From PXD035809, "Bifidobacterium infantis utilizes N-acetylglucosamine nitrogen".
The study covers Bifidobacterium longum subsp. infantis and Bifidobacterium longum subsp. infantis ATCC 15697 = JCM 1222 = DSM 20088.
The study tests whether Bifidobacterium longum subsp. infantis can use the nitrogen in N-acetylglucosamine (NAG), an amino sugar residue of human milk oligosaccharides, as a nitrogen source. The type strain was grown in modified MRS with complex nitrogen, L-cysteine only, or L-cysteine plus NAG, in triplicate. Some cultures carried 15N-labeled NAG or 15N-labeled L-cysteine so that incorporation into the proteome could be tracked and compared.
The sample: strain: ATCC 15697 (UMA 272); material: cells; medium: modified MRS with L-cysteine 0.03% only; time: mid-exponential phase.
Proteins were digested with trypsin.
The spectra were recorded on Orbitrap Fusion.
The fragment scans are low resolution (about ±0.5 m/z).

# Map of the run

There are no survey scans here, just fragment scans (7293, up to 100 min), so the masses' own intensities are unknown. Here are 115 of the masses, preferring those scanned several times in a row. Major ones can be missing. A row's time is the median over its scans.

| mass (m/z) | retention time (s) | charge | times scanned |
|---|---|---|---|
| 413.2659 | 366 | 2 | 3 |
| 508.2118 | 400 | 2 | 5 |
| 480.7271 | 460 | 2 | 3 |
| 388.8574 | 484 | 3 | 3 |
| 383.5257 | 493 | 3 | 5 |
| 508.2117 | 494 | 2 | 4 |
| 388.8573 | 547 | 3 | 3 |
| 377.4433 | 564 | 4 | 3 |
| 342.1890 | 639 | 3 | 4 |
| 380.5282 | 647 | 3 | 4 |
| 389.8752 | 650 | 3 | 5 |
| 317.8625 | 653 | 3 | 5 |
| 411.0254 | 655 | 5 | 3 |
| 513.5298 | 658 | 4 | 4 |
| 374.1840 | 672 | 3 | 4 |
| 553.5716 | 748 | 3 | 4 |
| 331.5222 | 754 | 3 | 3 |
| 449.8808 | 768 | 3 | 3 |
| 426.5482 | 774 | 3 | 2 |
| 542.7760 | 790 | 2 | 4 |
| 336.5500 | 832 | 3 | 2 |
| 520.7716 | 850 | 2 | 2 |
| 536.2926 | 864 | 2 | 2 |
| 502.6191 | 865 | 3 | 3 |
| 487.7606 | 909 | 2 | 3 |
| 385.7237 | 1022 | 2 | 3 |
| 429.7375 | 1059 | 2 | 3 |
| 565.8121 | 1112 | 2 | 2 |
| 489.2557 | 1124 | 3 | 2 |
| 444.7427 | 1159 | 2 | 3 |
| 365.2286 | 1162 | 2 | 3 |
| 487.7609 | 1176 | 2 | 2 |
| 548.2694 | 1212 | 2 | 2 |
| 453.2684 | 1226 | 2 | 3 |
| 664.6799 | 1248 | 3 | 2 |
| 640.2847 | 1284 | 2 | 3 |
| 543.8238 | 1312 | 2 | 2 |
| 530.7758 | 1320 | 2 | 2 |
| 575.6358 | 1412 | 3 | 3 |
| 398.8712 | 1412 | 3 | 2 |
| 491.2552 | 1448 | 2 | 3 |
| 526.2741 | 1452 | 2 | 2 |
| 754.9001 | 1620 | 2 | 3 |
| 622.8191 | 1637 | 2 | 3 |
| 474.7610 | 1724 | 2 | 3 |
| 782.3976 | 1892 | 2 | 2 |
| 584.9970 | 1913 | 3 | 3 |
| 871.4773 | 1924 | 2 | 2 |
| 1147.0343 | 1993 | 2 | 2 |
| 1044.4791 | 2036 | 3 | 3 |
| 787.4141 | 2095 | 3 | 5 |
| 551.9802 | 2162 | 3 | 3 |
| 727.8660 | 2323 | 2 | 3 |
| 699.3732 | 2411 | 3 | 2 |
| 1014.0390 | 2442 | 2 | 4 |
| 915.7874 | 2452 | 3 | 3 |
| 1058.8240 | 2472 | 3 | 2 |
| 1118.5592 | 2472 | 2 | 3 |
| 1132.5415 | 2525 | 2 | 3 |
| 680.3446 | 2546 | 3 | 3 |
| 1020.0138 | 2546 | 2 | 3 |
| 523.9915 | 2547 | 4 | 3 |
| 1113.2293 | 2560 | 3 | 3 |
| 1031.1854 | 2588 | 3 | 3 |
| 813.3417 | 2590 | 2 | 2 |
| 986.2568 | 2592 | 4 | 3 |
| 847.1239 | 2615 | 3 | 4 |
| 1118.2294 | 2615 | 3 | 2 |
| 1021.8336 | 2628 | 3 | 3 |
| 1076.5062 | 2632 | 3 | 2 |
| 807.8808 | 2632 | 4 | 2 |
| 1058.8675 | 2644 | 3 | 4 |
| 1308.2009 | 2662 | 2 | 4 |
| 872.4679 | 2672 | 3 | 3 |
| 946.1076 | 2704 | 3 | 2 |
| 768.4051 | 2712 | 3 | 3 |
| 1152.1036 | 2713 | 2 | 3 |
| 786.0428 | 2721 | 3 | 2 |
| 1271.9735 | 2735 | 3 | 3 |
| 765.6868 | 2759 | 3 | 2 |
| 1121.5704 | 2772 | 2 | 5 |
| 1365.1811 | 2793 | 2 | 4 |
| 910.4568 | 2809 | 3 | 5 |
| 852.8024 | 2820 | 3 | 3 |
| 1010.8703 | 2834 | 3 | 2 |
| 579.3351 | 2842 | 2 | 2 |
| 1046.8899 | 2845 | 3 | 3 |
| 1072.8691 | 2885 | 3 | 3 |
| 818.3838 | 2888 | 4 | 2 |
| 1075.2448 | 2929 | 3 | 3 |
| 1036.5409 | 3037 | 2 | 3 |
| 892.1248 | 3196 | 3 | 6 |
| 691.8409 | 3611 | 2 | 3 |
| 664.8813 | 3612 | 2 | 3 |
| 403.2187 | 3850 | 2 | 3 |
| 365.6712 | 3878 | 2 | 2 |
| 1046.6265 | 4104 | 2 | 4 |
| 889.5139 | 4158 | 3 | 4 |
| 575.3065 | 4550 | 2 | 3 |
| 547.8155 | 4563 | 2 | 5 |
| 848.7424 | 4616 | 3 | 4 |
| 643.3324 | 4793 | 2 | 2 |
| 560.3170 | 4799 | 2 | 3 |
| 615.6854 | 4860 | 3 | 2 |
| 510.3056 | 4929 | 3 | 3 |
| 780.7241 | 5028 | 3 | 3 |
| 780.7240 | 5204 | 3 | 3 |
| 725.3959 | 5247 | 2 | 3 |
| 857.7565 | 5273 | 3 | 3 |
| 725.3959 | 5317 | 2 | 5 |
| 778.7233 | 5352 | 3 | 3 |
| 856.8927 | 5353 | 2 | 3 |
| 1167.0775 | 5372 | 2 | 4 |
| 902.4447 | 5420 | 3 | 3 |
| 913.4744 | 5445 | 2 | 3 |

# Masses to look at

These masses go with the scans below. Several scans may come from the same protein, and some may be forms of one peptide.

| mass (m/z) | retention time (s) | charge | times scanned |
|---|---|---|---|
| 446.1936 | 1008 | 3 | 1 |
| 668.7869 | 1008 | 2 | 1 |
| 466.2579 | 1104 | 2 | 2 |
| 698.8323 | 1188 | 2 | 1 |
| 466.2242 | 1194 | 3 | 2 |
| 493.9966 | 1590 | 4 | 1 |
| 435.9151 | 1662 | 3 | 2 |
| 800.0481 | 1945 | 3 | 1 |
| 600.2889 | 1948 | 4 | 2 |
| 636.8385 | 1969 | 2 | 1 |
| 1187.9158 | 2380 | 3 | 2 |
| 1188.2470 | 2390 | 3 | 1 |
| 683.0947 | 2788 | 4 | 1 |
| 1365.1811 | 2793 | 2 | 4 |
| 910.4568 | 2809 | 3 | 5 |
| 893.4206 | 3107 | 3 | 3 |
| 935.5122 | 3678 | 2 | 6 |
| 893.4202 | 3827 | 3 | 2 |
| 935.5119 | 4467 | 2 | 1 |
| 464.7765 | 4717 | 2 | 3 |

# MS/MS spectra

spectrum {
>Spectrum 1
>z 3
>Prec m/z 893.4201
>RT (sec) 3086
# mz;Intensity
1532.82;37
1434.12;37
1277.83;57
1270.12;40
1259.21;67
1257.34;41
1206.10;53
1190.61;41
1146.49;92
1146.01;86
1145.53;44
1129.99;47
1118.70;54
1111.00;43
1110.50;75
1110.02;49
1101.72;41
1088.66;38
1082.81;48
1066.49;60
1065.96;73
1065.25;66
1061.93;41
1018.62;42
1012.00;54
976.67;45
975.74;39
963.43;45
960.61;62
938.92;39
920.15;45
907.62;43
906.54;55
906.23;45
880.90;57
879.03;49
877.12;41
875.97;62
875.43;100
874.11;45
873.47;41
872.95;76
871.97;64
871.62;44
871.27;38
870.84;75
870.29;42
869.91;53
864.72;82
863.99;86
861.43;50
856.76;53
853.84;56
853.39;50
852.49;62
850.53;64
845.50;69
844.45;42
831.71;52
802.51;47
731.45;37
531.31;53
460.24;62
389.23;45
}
Fragment matches:
389.23,y3 +NQK
460.24,y4 +A
531.31,y5 +A
731.45,y7 +SL
873.47,y9 +AA
1146.49,y12 +SGE
844.45,y17 2+
938.92,b18 2+
1110.02,b22 2+
1145.53,b23 2+ +A
ID: IWAIC[+45.9877]GEGDIEEGISGEAASLAANQK
Assignment confidence: 0.90

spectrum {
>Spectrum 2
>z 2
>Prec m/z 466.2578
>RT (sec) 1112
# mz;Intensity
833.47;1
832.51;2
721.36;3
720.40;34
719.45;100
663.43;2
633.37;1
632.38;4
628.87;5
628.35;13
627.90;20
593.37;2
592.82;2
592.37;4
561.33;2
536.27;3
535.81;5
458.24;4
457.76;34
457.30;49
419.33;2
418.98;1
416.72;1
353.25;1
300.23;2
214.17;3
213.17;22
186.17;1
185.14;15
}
Fragment matches:
561.33,y5
632.38,y6 +A
719.45,y7 +S
832.51,y8 +L
213.17,b2 +VL
300.23,b3 +S
353.25,b4-H2O
185.14,a2
628.35,a7
457.30,precursor-H2O 2+
633.37,y6 M+1
720.40,y7 M+1
833.47,y8 M+1
ID: VLSADAVEK
Assignment confidence: 0.99

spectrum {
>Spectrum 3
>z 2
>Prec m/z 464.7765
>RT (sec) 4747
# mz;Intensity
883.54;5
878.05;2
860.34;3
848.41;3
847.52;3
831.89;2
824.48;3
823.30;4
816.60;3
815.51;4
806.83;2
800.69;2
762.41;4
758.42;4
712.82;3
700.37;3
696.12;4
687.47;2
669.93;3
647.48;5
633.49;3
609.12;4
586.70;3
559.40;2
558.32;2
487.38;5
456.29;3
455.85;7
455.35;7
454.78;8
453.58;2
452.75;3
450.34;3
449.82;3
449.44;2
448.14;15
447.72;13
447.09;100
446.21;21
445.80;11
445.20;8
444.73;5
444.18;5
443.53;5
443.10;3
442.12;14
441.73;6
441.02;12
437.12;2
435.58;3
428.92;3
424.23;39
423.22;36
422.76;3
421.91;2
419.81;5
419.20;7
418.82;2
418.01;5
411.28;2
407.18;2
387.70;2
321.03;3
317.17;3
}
Fragment matches:
317.17,y3 +GLK
487.38,y5 +VA
558.32,y6 +A
687.47,y7 +E
758.42,y8 +A
815.51,y9 +G
442.12,b5
424.23,b5-H2O
443.10,b5 M+1
816.60,y9 M+1
ID: LGAEAVAGLK
Assignment confidence: 0.90

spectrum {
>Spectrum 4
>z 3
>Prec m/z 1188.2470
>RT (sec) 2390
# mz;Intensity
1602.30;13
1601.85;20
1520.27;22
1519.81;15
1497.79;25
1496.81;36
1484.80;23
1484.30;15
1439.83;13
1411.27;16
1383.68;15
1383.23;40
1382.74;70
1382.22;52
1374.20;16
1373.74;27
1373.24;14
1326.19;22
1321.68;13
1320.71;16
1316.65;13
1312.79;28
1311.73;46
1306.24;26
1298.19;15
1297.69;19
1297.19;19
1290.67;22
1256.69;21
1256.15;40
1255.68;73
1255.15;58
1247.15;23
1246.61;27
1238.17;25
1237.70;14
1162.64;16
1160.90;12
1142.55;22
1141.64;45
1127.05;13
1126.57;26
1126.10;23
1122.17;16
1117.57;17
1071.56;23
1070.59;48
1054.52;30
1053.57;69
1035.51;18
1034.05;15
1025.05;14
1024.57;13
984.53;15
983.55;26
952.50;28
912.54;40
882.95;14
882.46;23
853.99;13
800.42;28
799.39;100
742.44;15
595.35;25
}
Fragment matches: no ion series assigned
ID: no confident match

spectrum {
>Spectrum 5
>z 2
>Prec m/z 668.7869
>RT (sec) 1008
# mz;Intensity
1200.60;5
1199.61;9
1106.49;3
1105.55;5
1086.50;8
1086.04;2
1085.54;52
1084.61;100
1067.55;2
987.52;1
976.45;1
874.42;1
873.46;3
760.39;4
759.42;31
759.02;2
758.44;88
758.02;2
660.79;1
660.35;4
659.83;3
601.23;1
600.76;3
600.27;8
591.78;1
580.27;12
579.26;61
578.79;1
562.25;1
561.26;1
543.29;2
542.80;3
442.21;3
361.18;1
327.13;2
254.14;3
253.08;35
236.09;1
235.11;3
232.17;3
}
Fragment matches:
232.17,y2 +GR
758.44,y6
873.46,y7 +D
1084.61,y9 +PN
542.80,y9 2+
1199.61,y10 +D
600.27,y10 2+
253.08,b2 +HD
579.26,b5 +PND
976.45,b8 +PNW
1105.55,b9 +E
235.11,b2-H2O
561.26,b5-H2O
562.25,b5-NH3
659.83,precursor-H2O 2+
580.27,b5 M+1
874.42,y7 M+1
1085.54,y9 M+1
1106.49,b9 M+1
1200.60,y10 M+1
ID: HDPNDPNWEGR
Assignment confidence: 0.99

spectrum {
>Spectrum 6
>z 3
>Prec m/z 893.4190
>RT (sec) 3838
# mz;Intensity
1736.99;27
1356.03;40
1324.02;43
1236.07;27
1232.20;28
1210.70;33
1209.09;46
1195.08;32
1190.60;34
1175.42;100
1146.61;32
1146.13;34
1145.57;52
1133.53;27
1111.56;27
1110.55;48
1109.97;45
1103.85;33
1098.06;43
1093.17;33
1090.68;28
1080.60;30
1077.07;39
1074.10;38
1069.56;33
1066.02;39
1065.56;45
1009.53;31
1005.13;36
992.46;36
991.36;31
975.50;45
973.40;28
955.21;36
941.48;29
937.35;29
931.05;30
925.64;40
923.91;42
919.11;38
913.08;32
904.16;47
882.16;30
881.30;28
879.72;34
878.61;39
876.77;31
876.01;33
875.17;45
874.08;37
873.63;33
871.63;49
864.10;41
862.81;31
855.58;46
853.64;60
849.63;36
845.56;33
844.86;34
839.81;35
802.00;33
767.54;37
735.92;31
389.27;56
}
Same precursor as scan 1, but 13 min later. The peaks in common include that scan's b22 2+, b23 2+, y3, y9 and y17 2+.
Fragment matches:
389.27,y3 +NQK
873.63,y9
844.86,y17 2+
1098.06,y22 2+
991.36,b9
1109.97,b22 2+
1145.57,b23 2+ +A
973.40,b9-H2O
ID: IWAIC[+45.9877]GEGDIEEGISGEAASLAANQK
Assignment confidence: 0.90

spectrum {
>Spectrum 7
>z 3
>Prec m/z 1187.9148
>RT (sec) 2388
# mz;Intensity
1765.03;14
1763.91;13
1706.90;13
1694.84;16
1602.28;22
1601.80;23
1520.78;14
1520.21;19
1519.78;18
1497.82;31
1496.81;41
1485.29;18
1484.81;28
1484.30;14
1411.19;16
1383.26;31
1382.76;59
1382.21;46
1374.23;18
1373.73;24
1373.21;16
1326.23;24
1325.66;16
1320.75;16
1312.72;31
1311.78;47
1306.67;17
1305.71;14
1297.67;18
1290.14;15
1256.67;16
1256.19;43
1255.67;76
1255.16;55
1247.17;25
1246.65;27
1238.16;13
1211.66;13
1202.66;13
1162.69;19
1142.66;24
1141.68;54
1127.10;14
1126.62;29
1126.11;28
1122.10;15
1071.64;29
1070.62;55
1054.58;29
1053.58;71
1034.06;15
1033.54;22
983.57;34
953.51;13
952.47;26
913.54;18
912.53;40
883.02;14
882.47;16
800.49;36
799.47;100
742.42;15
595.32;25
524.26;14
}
Fragment matches:
524.26,y4
595.32,y5 +A
742.42,y6 +F
799.47,y7 +G
912.53,y8 +I
983.57,y9 +A
1070.62,y10 +S
1141.68,y11 +A
1311.78,y13 +GL
1496.81,y15 +GQ
1706.90,y17 +PL
1763.91,y18 +G
882.47,y18 2+
1255.16,y25 2+
1305.71,y26 2+ +T
952.47,b9
1053.58,b10 +T
1320.75,b13 +PGI
1033.54,b20 2+
1126.11,b22 2+ +GQ
1290.14,b26 2+
1325.66,b27 2+ +A
1382.21,b28 2+ +I
1411.19,b29 2+ +G
1484.30,b30 2+ +F
1520.21,b31 2+ +A
1373.21,b28-H2O 2+
800.49,y7 M+1
913.54,y8 M+1
953.51,b9 M+1
1054.58,b10 M+1
1071.64,y10 M+1
1142.66,y11 M+1
1312.72,y13 M+1
1497.82,y15 M+1
1765.03,y18 M+1
ID: TPGHPEYGLTPGIEM[Oxidation]TTGPLGQGLASAIGFAYGER
Assignment confidence: 0.85

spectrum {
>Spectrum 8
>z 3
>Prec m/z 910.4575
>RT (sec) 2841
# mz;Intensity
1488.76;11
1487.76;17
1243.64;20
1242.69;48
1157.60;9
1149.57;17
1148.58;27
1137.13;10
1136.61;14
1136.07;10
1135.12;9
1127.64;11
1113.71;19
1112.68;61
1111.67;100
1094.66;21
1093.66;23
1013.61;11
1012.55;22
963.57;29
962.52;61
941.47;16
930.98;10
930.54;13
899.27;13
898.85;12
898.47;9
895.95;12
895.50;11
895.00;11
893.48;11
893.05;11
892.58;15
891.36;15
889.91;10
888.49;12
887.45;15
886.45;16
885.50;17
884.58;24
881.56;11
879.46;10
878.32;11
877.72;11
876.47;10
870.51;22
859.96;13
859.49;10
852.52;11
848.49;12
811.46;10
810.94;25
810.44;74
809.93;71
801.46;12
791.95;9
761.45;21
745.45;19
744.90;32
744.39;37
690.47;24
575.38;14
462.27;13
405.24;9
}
Fragment matches:
405.24,y4
462.27,y5 +G
575.38,y6 +L
690.47,y7 +D
761.45,y8 +A
848.49,y9 +S
962.52,y11 +GG
1148.58,y12 +W
1487.76,y15 +PEL
744.39,y15 2+
809.93,y16 2+ +M
859.49,y17 2+ +V
895.00,y18 2+ +A
930.54,y19 2+ +A
1136.07,y23 2+
870.51,b10
1012.55,b12 +AA
1111.67,b13 +V
1242.69,b14 +M
884.58,b18 2+
852.52,b10-H2O
1093.66,b13-H2O
941.47,b11 or b20 2+
963.57,y11 M+1
1013.61,b12 M+1
1112.68,b13 M+1
1149.57,y12 M+1
1488.76,y15 M+1
ID: GASGSVLNAIAAVMPELWGGSADLGGSNK
Assignment confidence: 0.99

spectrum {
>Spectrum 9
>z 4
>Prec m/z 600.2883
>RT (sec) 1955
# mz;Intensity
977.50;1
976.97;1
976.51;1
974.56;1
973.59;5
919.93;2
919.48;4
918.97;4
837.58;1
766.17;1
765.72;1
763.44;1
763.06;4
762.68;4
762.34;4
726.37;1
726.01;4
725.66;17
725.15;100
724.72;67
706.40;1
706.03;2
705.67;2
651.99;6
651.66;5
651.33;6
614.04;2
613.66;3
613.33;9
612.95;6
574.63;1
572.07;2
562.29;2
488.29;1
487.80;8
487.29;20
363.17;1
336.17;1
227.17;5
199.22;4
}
Fragment matches:
918.97,y16 2+
613.33,y16 3+
725.15,y19 3+ +GYD
762.68,y20 3+ +L
227.17,b2 +LL
199.22,a2
ID: LLGYDPEESFHVDEEALAHAR
Assignment confidence: 0.90

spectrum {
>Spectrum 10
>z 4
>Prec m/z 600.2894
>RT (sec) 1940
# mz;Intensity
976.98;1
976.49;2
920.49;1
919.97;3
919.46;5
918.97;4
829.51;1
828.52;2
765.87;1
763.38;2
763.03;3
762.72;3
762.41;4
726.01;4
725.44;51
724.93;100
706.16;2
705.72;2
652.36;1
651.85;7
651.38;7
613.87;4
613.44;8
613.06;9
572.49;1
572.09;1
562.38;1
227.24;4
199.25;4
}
Same precursor as scan 9 and at about the same time. Recurring here: scan 9's b2, y16 2+, y16 3+, y19 3+ and y20 3+.
Fragment matches:
918.97,y16 2+
613.06,y16 3+
651.38,y17 3+ +D
705.72,y18 3+ +Y
724.93,y19 3+ +G
762.41,y20 3+ +L
227.24,b2 +LL
199.25,a2
ID: LLGYDPEESFHVDEEALAHAR
Assignment confidence: 0.90

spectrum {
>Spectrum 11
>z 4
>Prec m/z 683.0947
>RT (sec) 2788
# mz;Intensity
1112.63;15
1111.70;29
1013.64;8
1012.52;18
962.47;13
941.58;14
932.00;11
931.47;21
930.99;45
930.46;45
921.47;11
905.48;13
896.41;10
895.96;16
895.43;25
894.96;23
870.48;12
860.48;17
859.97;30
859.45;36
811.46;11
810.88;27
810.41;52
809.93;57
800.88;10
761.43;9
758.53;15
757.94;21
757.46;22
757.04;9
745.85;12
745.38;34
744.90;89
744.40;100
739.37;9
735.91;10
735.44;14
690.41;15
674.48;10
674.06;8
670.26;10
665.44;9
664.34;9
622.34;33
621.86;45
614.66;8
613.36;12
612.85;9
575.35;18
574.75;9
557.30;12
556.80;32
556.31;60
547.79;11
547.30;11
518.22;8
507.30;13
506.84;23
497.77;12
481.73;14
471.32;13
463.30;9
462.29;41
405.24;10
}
Same neutral mass as scan 8, at another charge. The peaks in common include scan 8's y7, y8, y11, y15 2+, y16 2+, y17 2+, y18 2+ and y19 2+.
Fragment matches:
405.24,y4
462.29,y5 +G
575.35,y6 +L
690.41,y7 +D
761.43,y8 +A
905.48,y10 +GS
962.47,y11 +G
744.40,y15 2+
809.93,y16 2+ +M
859.45,y17 2+ +V
894.96,y18 2+ +A
930.46,y19 2+ +A
757.46,b9
870.48,b10 +I
941.58,b11 +A
1012.52,b12 +A
1111.70,b13 +V
621.86,b14 2+ +M
463.30,y5 M+1
1013.64,b12 M+1
1112.63,b13 M+1
ID: GASGSVLNAIAAVMPELWGGSADLGGSNK
Assignment confidence: 0.99

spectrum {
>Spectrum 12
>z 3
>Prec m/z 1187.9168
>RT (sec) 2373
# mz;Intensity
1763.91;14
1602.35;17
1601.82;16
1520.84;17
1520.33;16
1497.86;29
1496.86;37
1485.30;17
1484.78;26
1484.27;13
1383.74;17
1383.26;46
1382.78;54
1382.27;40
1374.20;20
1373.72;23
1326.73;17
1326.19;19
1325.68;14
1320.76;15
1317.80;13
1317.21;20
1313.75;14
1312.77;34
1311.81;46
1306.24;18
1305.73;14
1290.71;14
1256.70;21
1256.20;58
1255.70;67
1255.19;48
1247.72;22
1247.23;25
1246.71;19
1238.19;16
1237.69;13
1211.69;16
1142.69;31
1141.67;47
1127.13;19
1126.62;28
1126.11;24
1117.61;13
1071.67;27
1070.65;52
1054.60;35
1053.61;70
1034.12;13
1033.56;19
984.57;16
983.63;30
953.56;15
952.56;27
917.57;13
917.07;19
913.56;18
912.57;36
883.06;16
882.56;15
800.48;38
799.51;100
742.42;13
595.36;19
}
The same precursor as scan 7 and at about the same time. Shared peaks include that scan's y10, y11, y13, y15, y18, y18 2+, y25 2+ and y26 2+.
Fragment matches:
595.36,y5
742.42,y6 +F
799.51,y7 +G
912.57,y8 +I
983.63,y9 +A
1070.65,y10 +S
1141.67,y11 +A
1311.81,y13 +GL
1496.86,y15 +GQ
1763.91,y18 +GPL
882.56,y18 2+
1255.19,y25 2+
1305.73,y26 2+ +T
952.56,b9
1053.61,b10 +T
1320.76,b13 +PGI
1033.56,b20 2+
1126.11,b22 2+ +GQ
1325.68,b27 2+
1382.27,b28 2+ +I
1484.27,b30 2+ +GF
1237.69,y12-NH3 or b25-H2O 2+
800.48,y7 M+1
913.56,y8 M+1
953.56,b9 M+1
984.57,y9 M+1
1054.60,b10 M+1
1071.67,y10 M+1
1142.69,y11 M+1
1312.77,y13 M+1
1497.86,y15 M+1
ID: TPGHPEYGLTPGIEM[Oxidation]TTGPLGQGLASAIGFAYGER
Assignment confidence: 0.85

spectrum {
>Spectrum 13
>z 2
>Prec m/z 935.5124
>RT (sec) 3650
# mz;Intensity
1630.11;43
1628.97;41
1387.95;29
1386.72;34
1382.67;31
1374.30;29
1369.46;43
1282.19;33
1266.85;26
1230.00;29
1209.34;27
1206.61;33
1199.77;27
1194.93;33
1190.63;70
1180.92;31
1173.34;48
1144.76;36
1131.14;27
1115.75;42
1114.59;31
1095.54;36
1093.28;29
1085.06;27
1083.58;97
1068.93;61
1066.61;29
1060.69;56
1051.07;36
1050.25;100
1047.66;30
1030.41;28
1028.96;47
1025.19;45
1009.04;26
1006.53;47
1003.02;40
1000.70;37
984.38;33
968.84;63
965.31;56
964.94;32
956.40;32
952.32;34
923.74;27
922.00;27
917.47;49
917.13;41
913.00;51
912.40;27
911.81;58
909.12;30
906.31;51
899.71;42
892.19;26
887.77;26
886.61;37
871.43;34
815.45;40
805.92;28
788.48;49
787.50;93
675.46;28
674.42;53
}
Fragment matches:
674.42,y6
787.50,y7 +L
886.61,y8 +V
1386.72,y13
1628.97,y15 +IE
871.43,b8
984.38,b9 +L
1083.58,b10 +V
1066.61,b10-NH3
675.46,y6 M+1
788.48,y7 M+1
887.77,y8 M+1
1630.11,y15 M+1
ID: IQIEGDTNLVLAEDVLK
Assignment confidence: 0.90

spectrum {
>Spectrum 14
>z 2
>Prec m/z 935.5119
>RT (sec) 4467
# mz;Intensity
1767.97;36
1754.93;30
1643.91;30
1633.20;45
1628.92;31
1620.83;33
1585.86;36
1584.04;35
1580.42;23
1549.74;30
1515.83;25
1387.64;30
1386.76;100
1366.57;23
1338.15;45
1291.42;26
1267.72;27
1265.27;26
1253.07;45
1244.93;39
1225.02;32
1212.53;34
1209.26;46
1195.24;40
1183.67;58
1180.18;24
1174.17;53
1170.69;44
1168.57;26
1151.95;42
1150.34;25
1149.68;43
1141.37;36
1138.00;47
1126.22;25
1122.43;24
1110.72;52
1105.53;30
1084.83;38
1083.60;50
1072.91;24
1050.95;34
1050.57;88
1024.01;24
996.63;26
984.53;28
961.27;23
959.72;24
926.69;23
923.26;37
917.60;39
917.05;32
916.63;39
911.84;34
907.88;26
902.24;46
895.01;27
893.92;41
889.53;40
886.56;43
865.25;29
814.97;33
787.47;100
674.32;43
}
Same precursor as scan 13, but 14 min later. Recurring here: that scan's b9, b10, y6, y7, y8, y13 and y15.
Fragment matches:
674.32,y6
787.47,y7 +L
886.56,y8 +V
1386.76,y13
1515.83,y14 +E
1628.92,y15 +I
814.97,y15 2+
984.53,b9
1083.60,b10 +V
1267.72,b12 +LA
926.69,precursor-H2O 2+
1387.64,y13 M+1
ID: IQIEGDTNLVLAEDVLK
Assignment confidence: 0.90

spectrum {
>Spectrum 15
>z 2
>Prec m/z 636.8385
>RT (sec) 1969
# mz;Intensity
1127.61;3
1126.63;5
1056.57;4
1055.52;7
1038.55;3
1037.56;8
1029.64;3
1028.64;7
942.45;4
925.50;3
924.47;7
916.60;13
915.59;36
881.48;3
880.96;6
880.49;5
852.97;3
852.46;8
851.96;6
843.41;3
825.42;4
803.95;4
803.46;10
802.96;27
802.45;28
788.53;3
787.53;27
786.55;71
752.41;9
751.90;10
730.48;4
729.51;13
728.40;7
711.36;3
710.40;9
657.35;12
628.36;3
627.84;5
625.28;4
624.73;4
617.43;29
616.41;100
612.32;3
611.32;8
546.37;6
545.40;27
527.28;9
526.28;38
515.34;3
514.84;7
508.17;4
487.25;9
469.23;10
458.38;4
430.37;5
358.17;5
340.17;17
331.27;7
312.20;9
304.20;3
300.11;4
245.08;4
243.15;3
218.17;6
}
Fragment matches:
218.17,y2 +AK
331.27,y3 +I
430.37,y4 +V
545.40,y5 +D
616.41,y6 +A
729.51,y7 +L
786.55,y8 +G
915.59,y9 +E
458.38,y9 2+
1028.64,y10 +I
514.84,y10 2+
245.08,b2 +ED
358.17,b3 +I
487.25,b4 +E
657.35,b6 +GL
728.40,b7 +A
843.41,b8 +D
942.45,b9 +V
1055.52,b10 +I
340.17,b3-H2O
469.23,b4-H2O
526.28,b5-H2O
710.40,b7-H2O
825.42,b8-H2O
924.47,b9-H2O
1037.56,b10-H2O
627.84,precursor-H2O 2+
527.28,b5-H2O M+1
546.37,y5 M+1
617.43,y6 M+1
711.36,b7-H2O M+1
730.48,y7 M+1
787.53,y8 M+1
916.60,y9 M+1
925.50,b9-H2O M+1
1029.64,y10 M+1
1038.55,b10-H2O M+1
1056.57,b10 M+1
ID: EDIEGLADVIAK
Assignment confidence: 0.99

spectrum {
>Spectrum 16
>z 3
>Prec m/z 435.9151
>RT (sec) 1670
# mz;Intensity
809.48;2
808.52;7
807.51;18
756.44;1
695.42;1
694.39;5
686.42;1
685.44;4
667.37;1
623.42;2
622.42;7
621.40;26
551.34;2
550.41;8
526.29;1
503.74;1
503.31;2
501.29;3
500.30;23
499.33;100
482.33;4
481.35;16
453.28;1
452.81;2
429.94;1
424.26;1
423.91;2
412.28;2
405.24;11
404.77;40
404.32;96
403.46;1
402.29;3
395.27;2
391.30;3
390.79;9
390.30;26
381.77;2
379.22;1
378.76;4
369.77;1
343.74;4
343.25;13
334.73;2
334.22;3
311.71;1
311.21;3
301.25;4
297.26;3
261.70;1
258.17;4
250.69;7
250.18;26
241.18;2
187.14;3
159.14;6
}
Fragment matches:
301.25,y3 +PGK
402.29,y4 +T
499.33,y5 +P
250.18,y5 2+
685.44,y6 +W
343.25,y6 2+
756.44,y7 +A
378.76,y7 2+
550.41,b5
621.40,b6 +A
311.21,b6 2+
807.51,b7 +W
404.32,b7 2+
503.31,b9 2+ +PT
187.14,y2-NH3
481.35,y5-H2O
334.22,y6-H2O 2+
159.14,immonium W
403.46,y4 M+1
500.30,y5 M+1
551.34,b5 M+1
622.42,b6 M+1
686.42,y6 M+1
808.52,b7 M+1
ID: VHSLIAWPTPGK
Assignment confidence: 0.99

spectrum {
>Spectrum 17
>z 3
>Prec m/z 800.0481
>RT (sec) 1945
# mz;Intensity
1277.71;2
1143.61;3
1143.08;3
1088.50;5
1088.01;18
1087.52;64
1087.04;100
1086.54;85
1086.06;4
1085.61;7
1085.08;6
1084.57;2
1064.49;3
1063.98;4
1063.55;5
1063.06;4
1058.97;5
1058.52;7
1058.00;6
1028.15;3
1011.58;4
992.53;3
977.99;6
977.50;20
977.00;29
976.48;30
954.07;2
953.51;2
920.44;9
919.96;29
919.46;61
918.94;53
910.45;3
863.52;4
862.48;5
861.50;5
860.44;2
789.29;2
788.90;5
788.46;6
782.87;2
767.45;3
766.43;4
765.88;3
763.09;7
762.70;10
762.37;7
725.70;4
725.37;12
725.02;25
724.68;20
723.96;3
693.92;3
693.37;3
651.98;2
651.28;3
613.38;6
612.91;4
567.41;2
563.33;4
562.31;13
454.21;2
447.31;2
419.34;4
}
The same neutral mass as scan 9, in a different charge state and at about the same time. The peaks in common include scan 9's y16 2+, y19 3+ and y20 3+.
Fragment matches:
454.21,y4
1011.58,y9
918.94,y16 2+
976.48,y17 2+ +D
1058.00,y18 2+ +Y
1086.54,y19 2+ +G
725.02,y19 3+
1143.08,y20 2+ +L
762.70,y20 3+
447.31,b4
562.31,b5 +D
788.46,b7 +PE
563.33,b5 M+1
ID: LLGYDPEESFHVDEEALAHAR
Assignment confidence: 0.99

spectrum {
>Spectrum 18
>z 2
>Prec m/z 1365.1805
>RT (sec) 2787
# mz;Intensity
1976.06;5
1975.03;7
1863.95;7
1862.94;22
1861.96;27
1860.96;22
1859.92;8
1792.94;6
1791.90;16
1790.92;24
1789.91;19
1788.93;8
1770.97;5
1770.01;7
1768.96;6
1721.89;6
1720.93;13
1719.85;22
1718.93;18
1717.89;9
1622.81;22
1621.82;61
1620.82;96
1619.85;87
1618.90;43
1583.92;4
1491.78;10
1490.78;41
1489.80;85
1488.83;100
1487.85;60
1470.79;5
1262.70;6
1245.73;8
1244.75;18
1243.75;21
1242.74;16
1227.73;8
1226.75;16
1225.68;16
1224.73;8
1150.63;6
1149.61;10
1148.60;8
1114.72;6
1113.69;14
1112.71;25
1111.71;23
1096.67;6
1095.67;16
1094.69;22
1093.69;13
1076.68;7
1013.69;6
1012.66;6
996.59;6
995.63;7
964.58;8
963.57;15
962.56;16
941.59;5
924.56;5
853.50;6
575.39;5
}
Same neutral mass as scan 11, in a different charge state and at about the same time. The peaks in common include scan 11's b11, b12, b13, y6 and y11.
Fragment matches:
575.39,y6
962.56,y11
1148.60,y12 +W
1487.85,y15 +PEL
1618.90,y16 +M
1717.89,y17 +V
1788.93,y18 +A
1859.92,y19 +A
941.59,b11
1012.66,b12 +A
1111.71,b13 +V
1242.74,b14 +M
1243.75,y13-H2O
1470.79,y15-NH3
1013.69,y21-H2O 2+
853.50,b10-NH3
924.56,b11-NH3
995.63,b12-NH3
1093.69,b13-H2O
1094.69,b13-NH3
1224.73,b14-H2O
1225.68,b14-NH3
996.59,b12-NH3 M+1
1095.67,b13-NH3 M+1
1226.75,b14-NH3 M+1
1244.75,y13-H2O M+1
ID: GASGSVLNAIAAVMPELWGGSADLGGSNK
Assignment confidence: 0.90

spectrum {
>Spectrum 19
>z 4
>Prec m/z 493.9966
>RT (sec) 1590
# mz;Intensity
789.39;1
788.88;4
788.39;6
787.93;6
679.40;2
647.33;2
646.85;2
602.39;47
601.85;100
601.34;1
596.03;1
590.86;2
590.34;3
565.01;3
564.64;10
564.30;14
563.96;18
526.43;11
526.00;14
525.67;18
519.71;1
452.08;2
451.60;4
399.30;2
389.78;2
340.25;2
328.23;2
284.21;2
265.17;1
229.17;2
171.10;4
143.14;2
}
Fragment matches:
787.93,y13 2+
525.67,y13 3+
563.96,y14 3+ +D
601.85,y15 3+ +L
171.10,b2 +GL
399.30,b4 +LD
ID: GLLDPETPKEDSPFYHK
Assignment confidence: 0.90

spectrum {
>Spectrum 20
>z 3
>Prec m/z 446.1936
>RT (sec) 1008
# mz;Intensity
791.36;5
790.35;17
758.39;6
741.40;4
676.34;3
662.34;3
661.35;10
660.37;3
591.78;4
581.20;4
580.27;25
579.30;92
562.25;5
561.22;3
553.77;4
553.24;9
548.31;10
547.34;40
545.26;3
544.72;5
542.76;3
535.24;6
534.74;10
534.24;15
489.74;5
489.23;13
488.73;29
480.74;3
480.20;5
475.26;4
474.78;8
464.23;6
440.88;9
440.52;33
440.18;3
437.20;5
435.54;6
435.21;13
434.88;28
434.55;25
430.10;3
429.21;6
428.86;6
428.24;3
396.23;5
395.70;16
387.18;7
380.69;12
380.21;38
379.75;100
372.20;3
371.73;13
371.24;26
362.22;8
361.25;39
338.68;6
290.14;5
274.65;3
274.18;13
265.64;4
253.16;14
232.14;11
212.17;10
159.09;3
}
The same neutral mass as scan 5, at another charge and at about the same time. Shared peaks include scan 5's b2, b5, y2, y6 and y9 2+.
Fragment matches:
232.14,y2 +GR
361.25,y3 +E
547.34,y4 +W
274.18,y4 2+
661.35,y5 +N
758.39,y6 +P
379.75,y6 2+
437.20,y7 2+ +D
542.76,y9 2+ +PN
253.16,b2 +HD
464.23,b4 +PN
579.30,b5 +D
290.14,b5 2+
676.34,b6 +P
338.68,b6 2+
790.35,b7 +N
395.70,b7 2+
488.73,b8 2+ +W
553.24,b9 2+ +E
741.40,y6-NH3
561.22,b5-H2O
562.25,b5-NH3
440.52,precursor-H2O 3+
159.09,immonium W
362.22,y3 M+1
548.31,y4 M+1
580.27,b5 M+1
662.34,y5 M+1
791.36,b7 M+1
ID: HDPNDPNWEGR
Assignment confidence: 0.99

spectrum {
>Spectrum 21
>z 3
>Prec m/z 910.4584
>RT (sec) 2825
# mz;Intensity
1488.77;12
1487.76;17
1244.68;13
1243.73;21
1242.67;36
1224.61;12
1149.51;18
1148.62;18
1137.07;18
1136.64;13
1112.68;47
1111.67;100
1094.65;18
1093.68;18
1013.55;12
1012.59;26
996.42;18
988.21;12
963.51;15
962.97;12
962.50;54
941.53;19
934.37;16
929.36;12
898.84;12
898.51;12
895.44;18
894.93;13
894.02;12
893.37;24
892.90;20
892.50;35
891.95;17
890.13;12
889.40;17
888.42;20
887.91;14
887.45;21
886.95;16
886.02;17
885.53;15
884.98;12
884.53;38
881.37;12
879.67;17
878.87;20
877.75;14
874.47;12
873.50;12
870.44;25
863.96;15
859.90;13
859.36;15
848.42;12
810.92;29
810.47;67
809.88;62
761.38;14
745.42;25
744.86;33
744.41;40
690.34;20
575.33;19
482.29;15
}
The same precursor as scan 8 and at about the same time. Recurring here: that scan's y9, y11, y12, y15, y15 2+, y16 2+, y17 2+ and y18 2+.
Fragment matches:
575.33,y6
690.34,y7 +D
761.38,y8 +A
848.42,y9 +S
962.50,y11 +GG
1148.62,y12 +W
1487.76,y15 +PEL
744.41,y15 2+
809.88,y16 2+ +M
859.36,y17 2+ +V
894.93,y18 2+ +A
870.44,b10
941.53,b11 +A
1012.59,b12 +A
1111.67,b13 +V
1242.67,b14 +M
884.53,b18 2+
887.45,y10-H2O
1094.65,b13-NH3
1013.55,b12 M+1
1112.68,b13 M+1
1243.73,b14 M+1
1488.77,y15 M+1
ID: GASGSVLNAIAAVMPELWGGSADLGGSNK
Assignment confidence: 0.90

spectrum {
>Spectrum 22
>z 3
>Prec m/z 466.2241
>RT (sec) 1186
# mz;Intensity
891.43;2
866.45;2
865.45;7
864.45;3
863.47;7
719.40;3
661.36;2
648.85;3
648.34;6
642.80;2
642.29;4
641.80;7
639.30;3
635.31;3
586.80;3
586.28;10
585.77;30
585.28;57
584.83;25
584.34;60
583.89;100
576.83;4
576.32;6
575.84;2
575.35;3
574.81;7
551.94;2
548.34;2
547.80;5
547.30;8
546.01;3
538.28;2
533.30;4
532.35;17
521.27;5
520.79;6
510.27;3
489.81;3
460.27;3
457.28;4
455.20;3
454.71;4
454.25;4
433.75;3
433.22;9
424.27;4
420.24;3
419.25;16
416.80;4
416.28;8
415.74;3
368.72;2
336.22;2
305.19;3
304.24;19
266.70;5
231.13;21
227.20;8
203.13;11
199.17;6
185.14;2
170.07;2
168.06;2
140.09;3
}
Fragment matches:
304.24,y2 +ER
419.25,y3 +D
532.35,y4 +L
661.36,y5 +E
891.43,y7 +ET
510.27,y8 2+ +K
583.89,y9 2+ +F
648.34,y10 2+ +E
231.13,b2 +TE
635.31,b5 +FKE
368.72,b6 2+ +T
865.45,b7 +E
433.22,b7 2+
489.81,b8 2+ +L
547.30,b9 2+ +D
203.13,a2
420.24,y3 M+1
533.30,y4 M+1
866.45,b7 M+1
ID: TEFKETELDER
Assignment confidence: 0.99

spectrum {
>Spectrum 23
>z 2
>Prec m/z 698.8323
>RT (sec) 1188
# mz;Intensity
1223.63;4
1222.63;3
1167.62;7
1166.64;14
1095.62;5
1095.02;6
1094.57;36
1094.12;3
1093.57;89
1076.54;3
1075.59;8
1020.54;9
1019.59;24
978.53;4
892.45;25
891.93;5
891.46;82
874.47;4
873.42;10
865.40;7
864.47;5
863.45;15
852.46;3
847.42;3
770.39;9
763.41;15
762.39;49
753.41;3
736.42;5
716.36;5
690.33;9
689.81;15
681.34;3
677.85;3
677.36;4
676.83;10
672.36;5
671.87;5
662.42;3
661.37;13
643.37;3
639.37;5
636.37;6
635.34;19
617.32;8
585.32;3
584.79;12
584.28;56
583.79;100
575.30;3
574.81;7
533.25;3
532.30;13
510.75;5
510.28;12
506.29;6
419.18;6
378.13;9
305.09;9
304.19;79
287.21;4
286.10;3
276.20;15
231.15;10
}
Same neutral mass as scan 22, at another charge and at about the same time. Recurring here: scan 22's b7, y2, y3, y4, y5, y7, y8 2+ and y9 2+.
Fragment matches:
304.19,y2 +ER
419.18,y3 +D
532.30,y4 +L
661.37,y5 +E
762.39,y6 +T
891.46,y7 +E
1019.59,y8 +K
510.28,y8 2+
1166.64,y9 +F
583.79,y9 2+
231.15,b2 +TE
378.13,b3 +F
506.29,b4 +K
635.34,b5 +E
736.42,b6 +T
865.40,b7 +E
978.53,b8 +L
1093.57,b9 +D
1222.63,b10 +E
286.10,y2-H2O
287.21,y2-NH3
643.37,y5-H2O
873.42,y7-H2O
617.32,b5-H2O
847.42,b7-H2O
1075.59,b9-H2O
689.81,precursor-H2O 2+
533.25,y4 M+1
636.37,b5 M+1
662.42,y5 M+1
763.41,y6 M+1
1020.54,y8 M+1
1167.62,y9 M+1
ID: TEFKETELDER
Assignment confidence: 0.99

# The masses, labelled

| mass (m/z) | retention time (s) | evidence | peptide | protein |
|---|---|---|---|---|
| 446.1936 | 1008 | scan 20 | HDPNDPNWEGR | Transketolase (B7GQV6) |
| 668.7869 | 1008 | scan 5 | HDPNDPNWEGR | Transketolase (B7GQV6) |
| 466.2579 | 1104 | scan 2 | VLSADAVEK | Transketolase (B7GQV6) |
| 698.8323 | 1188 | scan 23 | TEFKETELDER | Transketolase (B7GQV6) |
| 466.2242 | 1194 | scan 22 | TEFKETELDER | Transketolase (B7GQV6) |
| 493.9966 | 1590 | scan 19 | GLLDPETPKEDSPFYHK | Transketolase (B7GQV6) |
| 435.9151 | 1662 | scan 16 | VHSLIAWPTPGK | Transketolase (B7GQV6) |
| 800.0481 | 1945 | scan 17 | LLGYDPEESFHVDEEALAHAR | Transketolase (B7GQV6) |
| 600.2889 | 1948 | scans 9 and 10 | LLGYDPEESFHVDEEALAHAR | Transketolase (B7GQV6) |
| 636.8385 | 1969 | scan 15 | EDIEGLADVIAK | Transketolase (B7GQV6) |
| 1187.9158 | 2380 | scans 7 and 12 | TPGHPEYGLTPGIEM[Oxidation]TTGPLGQGLASAIGFAYGER | Transketolase (B7GQV6) |
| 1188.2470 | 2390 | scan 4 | not assigned | - |
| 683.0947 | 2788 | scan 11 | GASGSVLNAIAAVMPELWGGSADLGGSNK | Transketolase (B7GQV6) |
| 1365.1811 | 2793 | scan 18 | GASGSVLNAIAAVMPELWGGSADLGGSNK | Transketolase (B7GQV6) |
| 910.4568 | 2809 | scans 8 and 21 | GASGSVLNAIAAVMPELWGGSADLGGSNK | Transketolase (B7GQV6) |
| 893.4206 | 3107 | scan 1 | IWAIC[+45.9877]GEGDIEEGISGEAASLAANQK | Transketolase (B7GQV6) |
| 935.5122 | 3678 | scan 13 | IQIEGDTNLVLAEDVLK | Transketolase (B7GQV6) |
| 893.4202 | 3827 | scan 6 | IWAIC[+45.9877]GEGDIEEGISGEAASLAANQK | Transketolase (B7GQV6) |
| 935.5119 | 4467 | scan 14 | IQIEGDTNLVLAEDVLK | Transketolase (B7GQV6) |
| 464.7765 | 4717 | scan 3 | LGAEAVAGLK | Transketolase (B7GQV6) |

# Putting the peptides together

- Scans 1, 2, 3, 5, 6, 7, 8, 9, 10, 11, 12, 13, 14, 15, 16, 17, 18, 19, 20, 21, 22 and 23: 12 peptides of Transketolase (Blon_1096, B7GQV6). These scans cover residues 2-12, 19-27, 53-63, 104-138, 142-184, 197-213, 236-247, 261-272, 283-292, 294-314 and 378-406 of its 702 residues.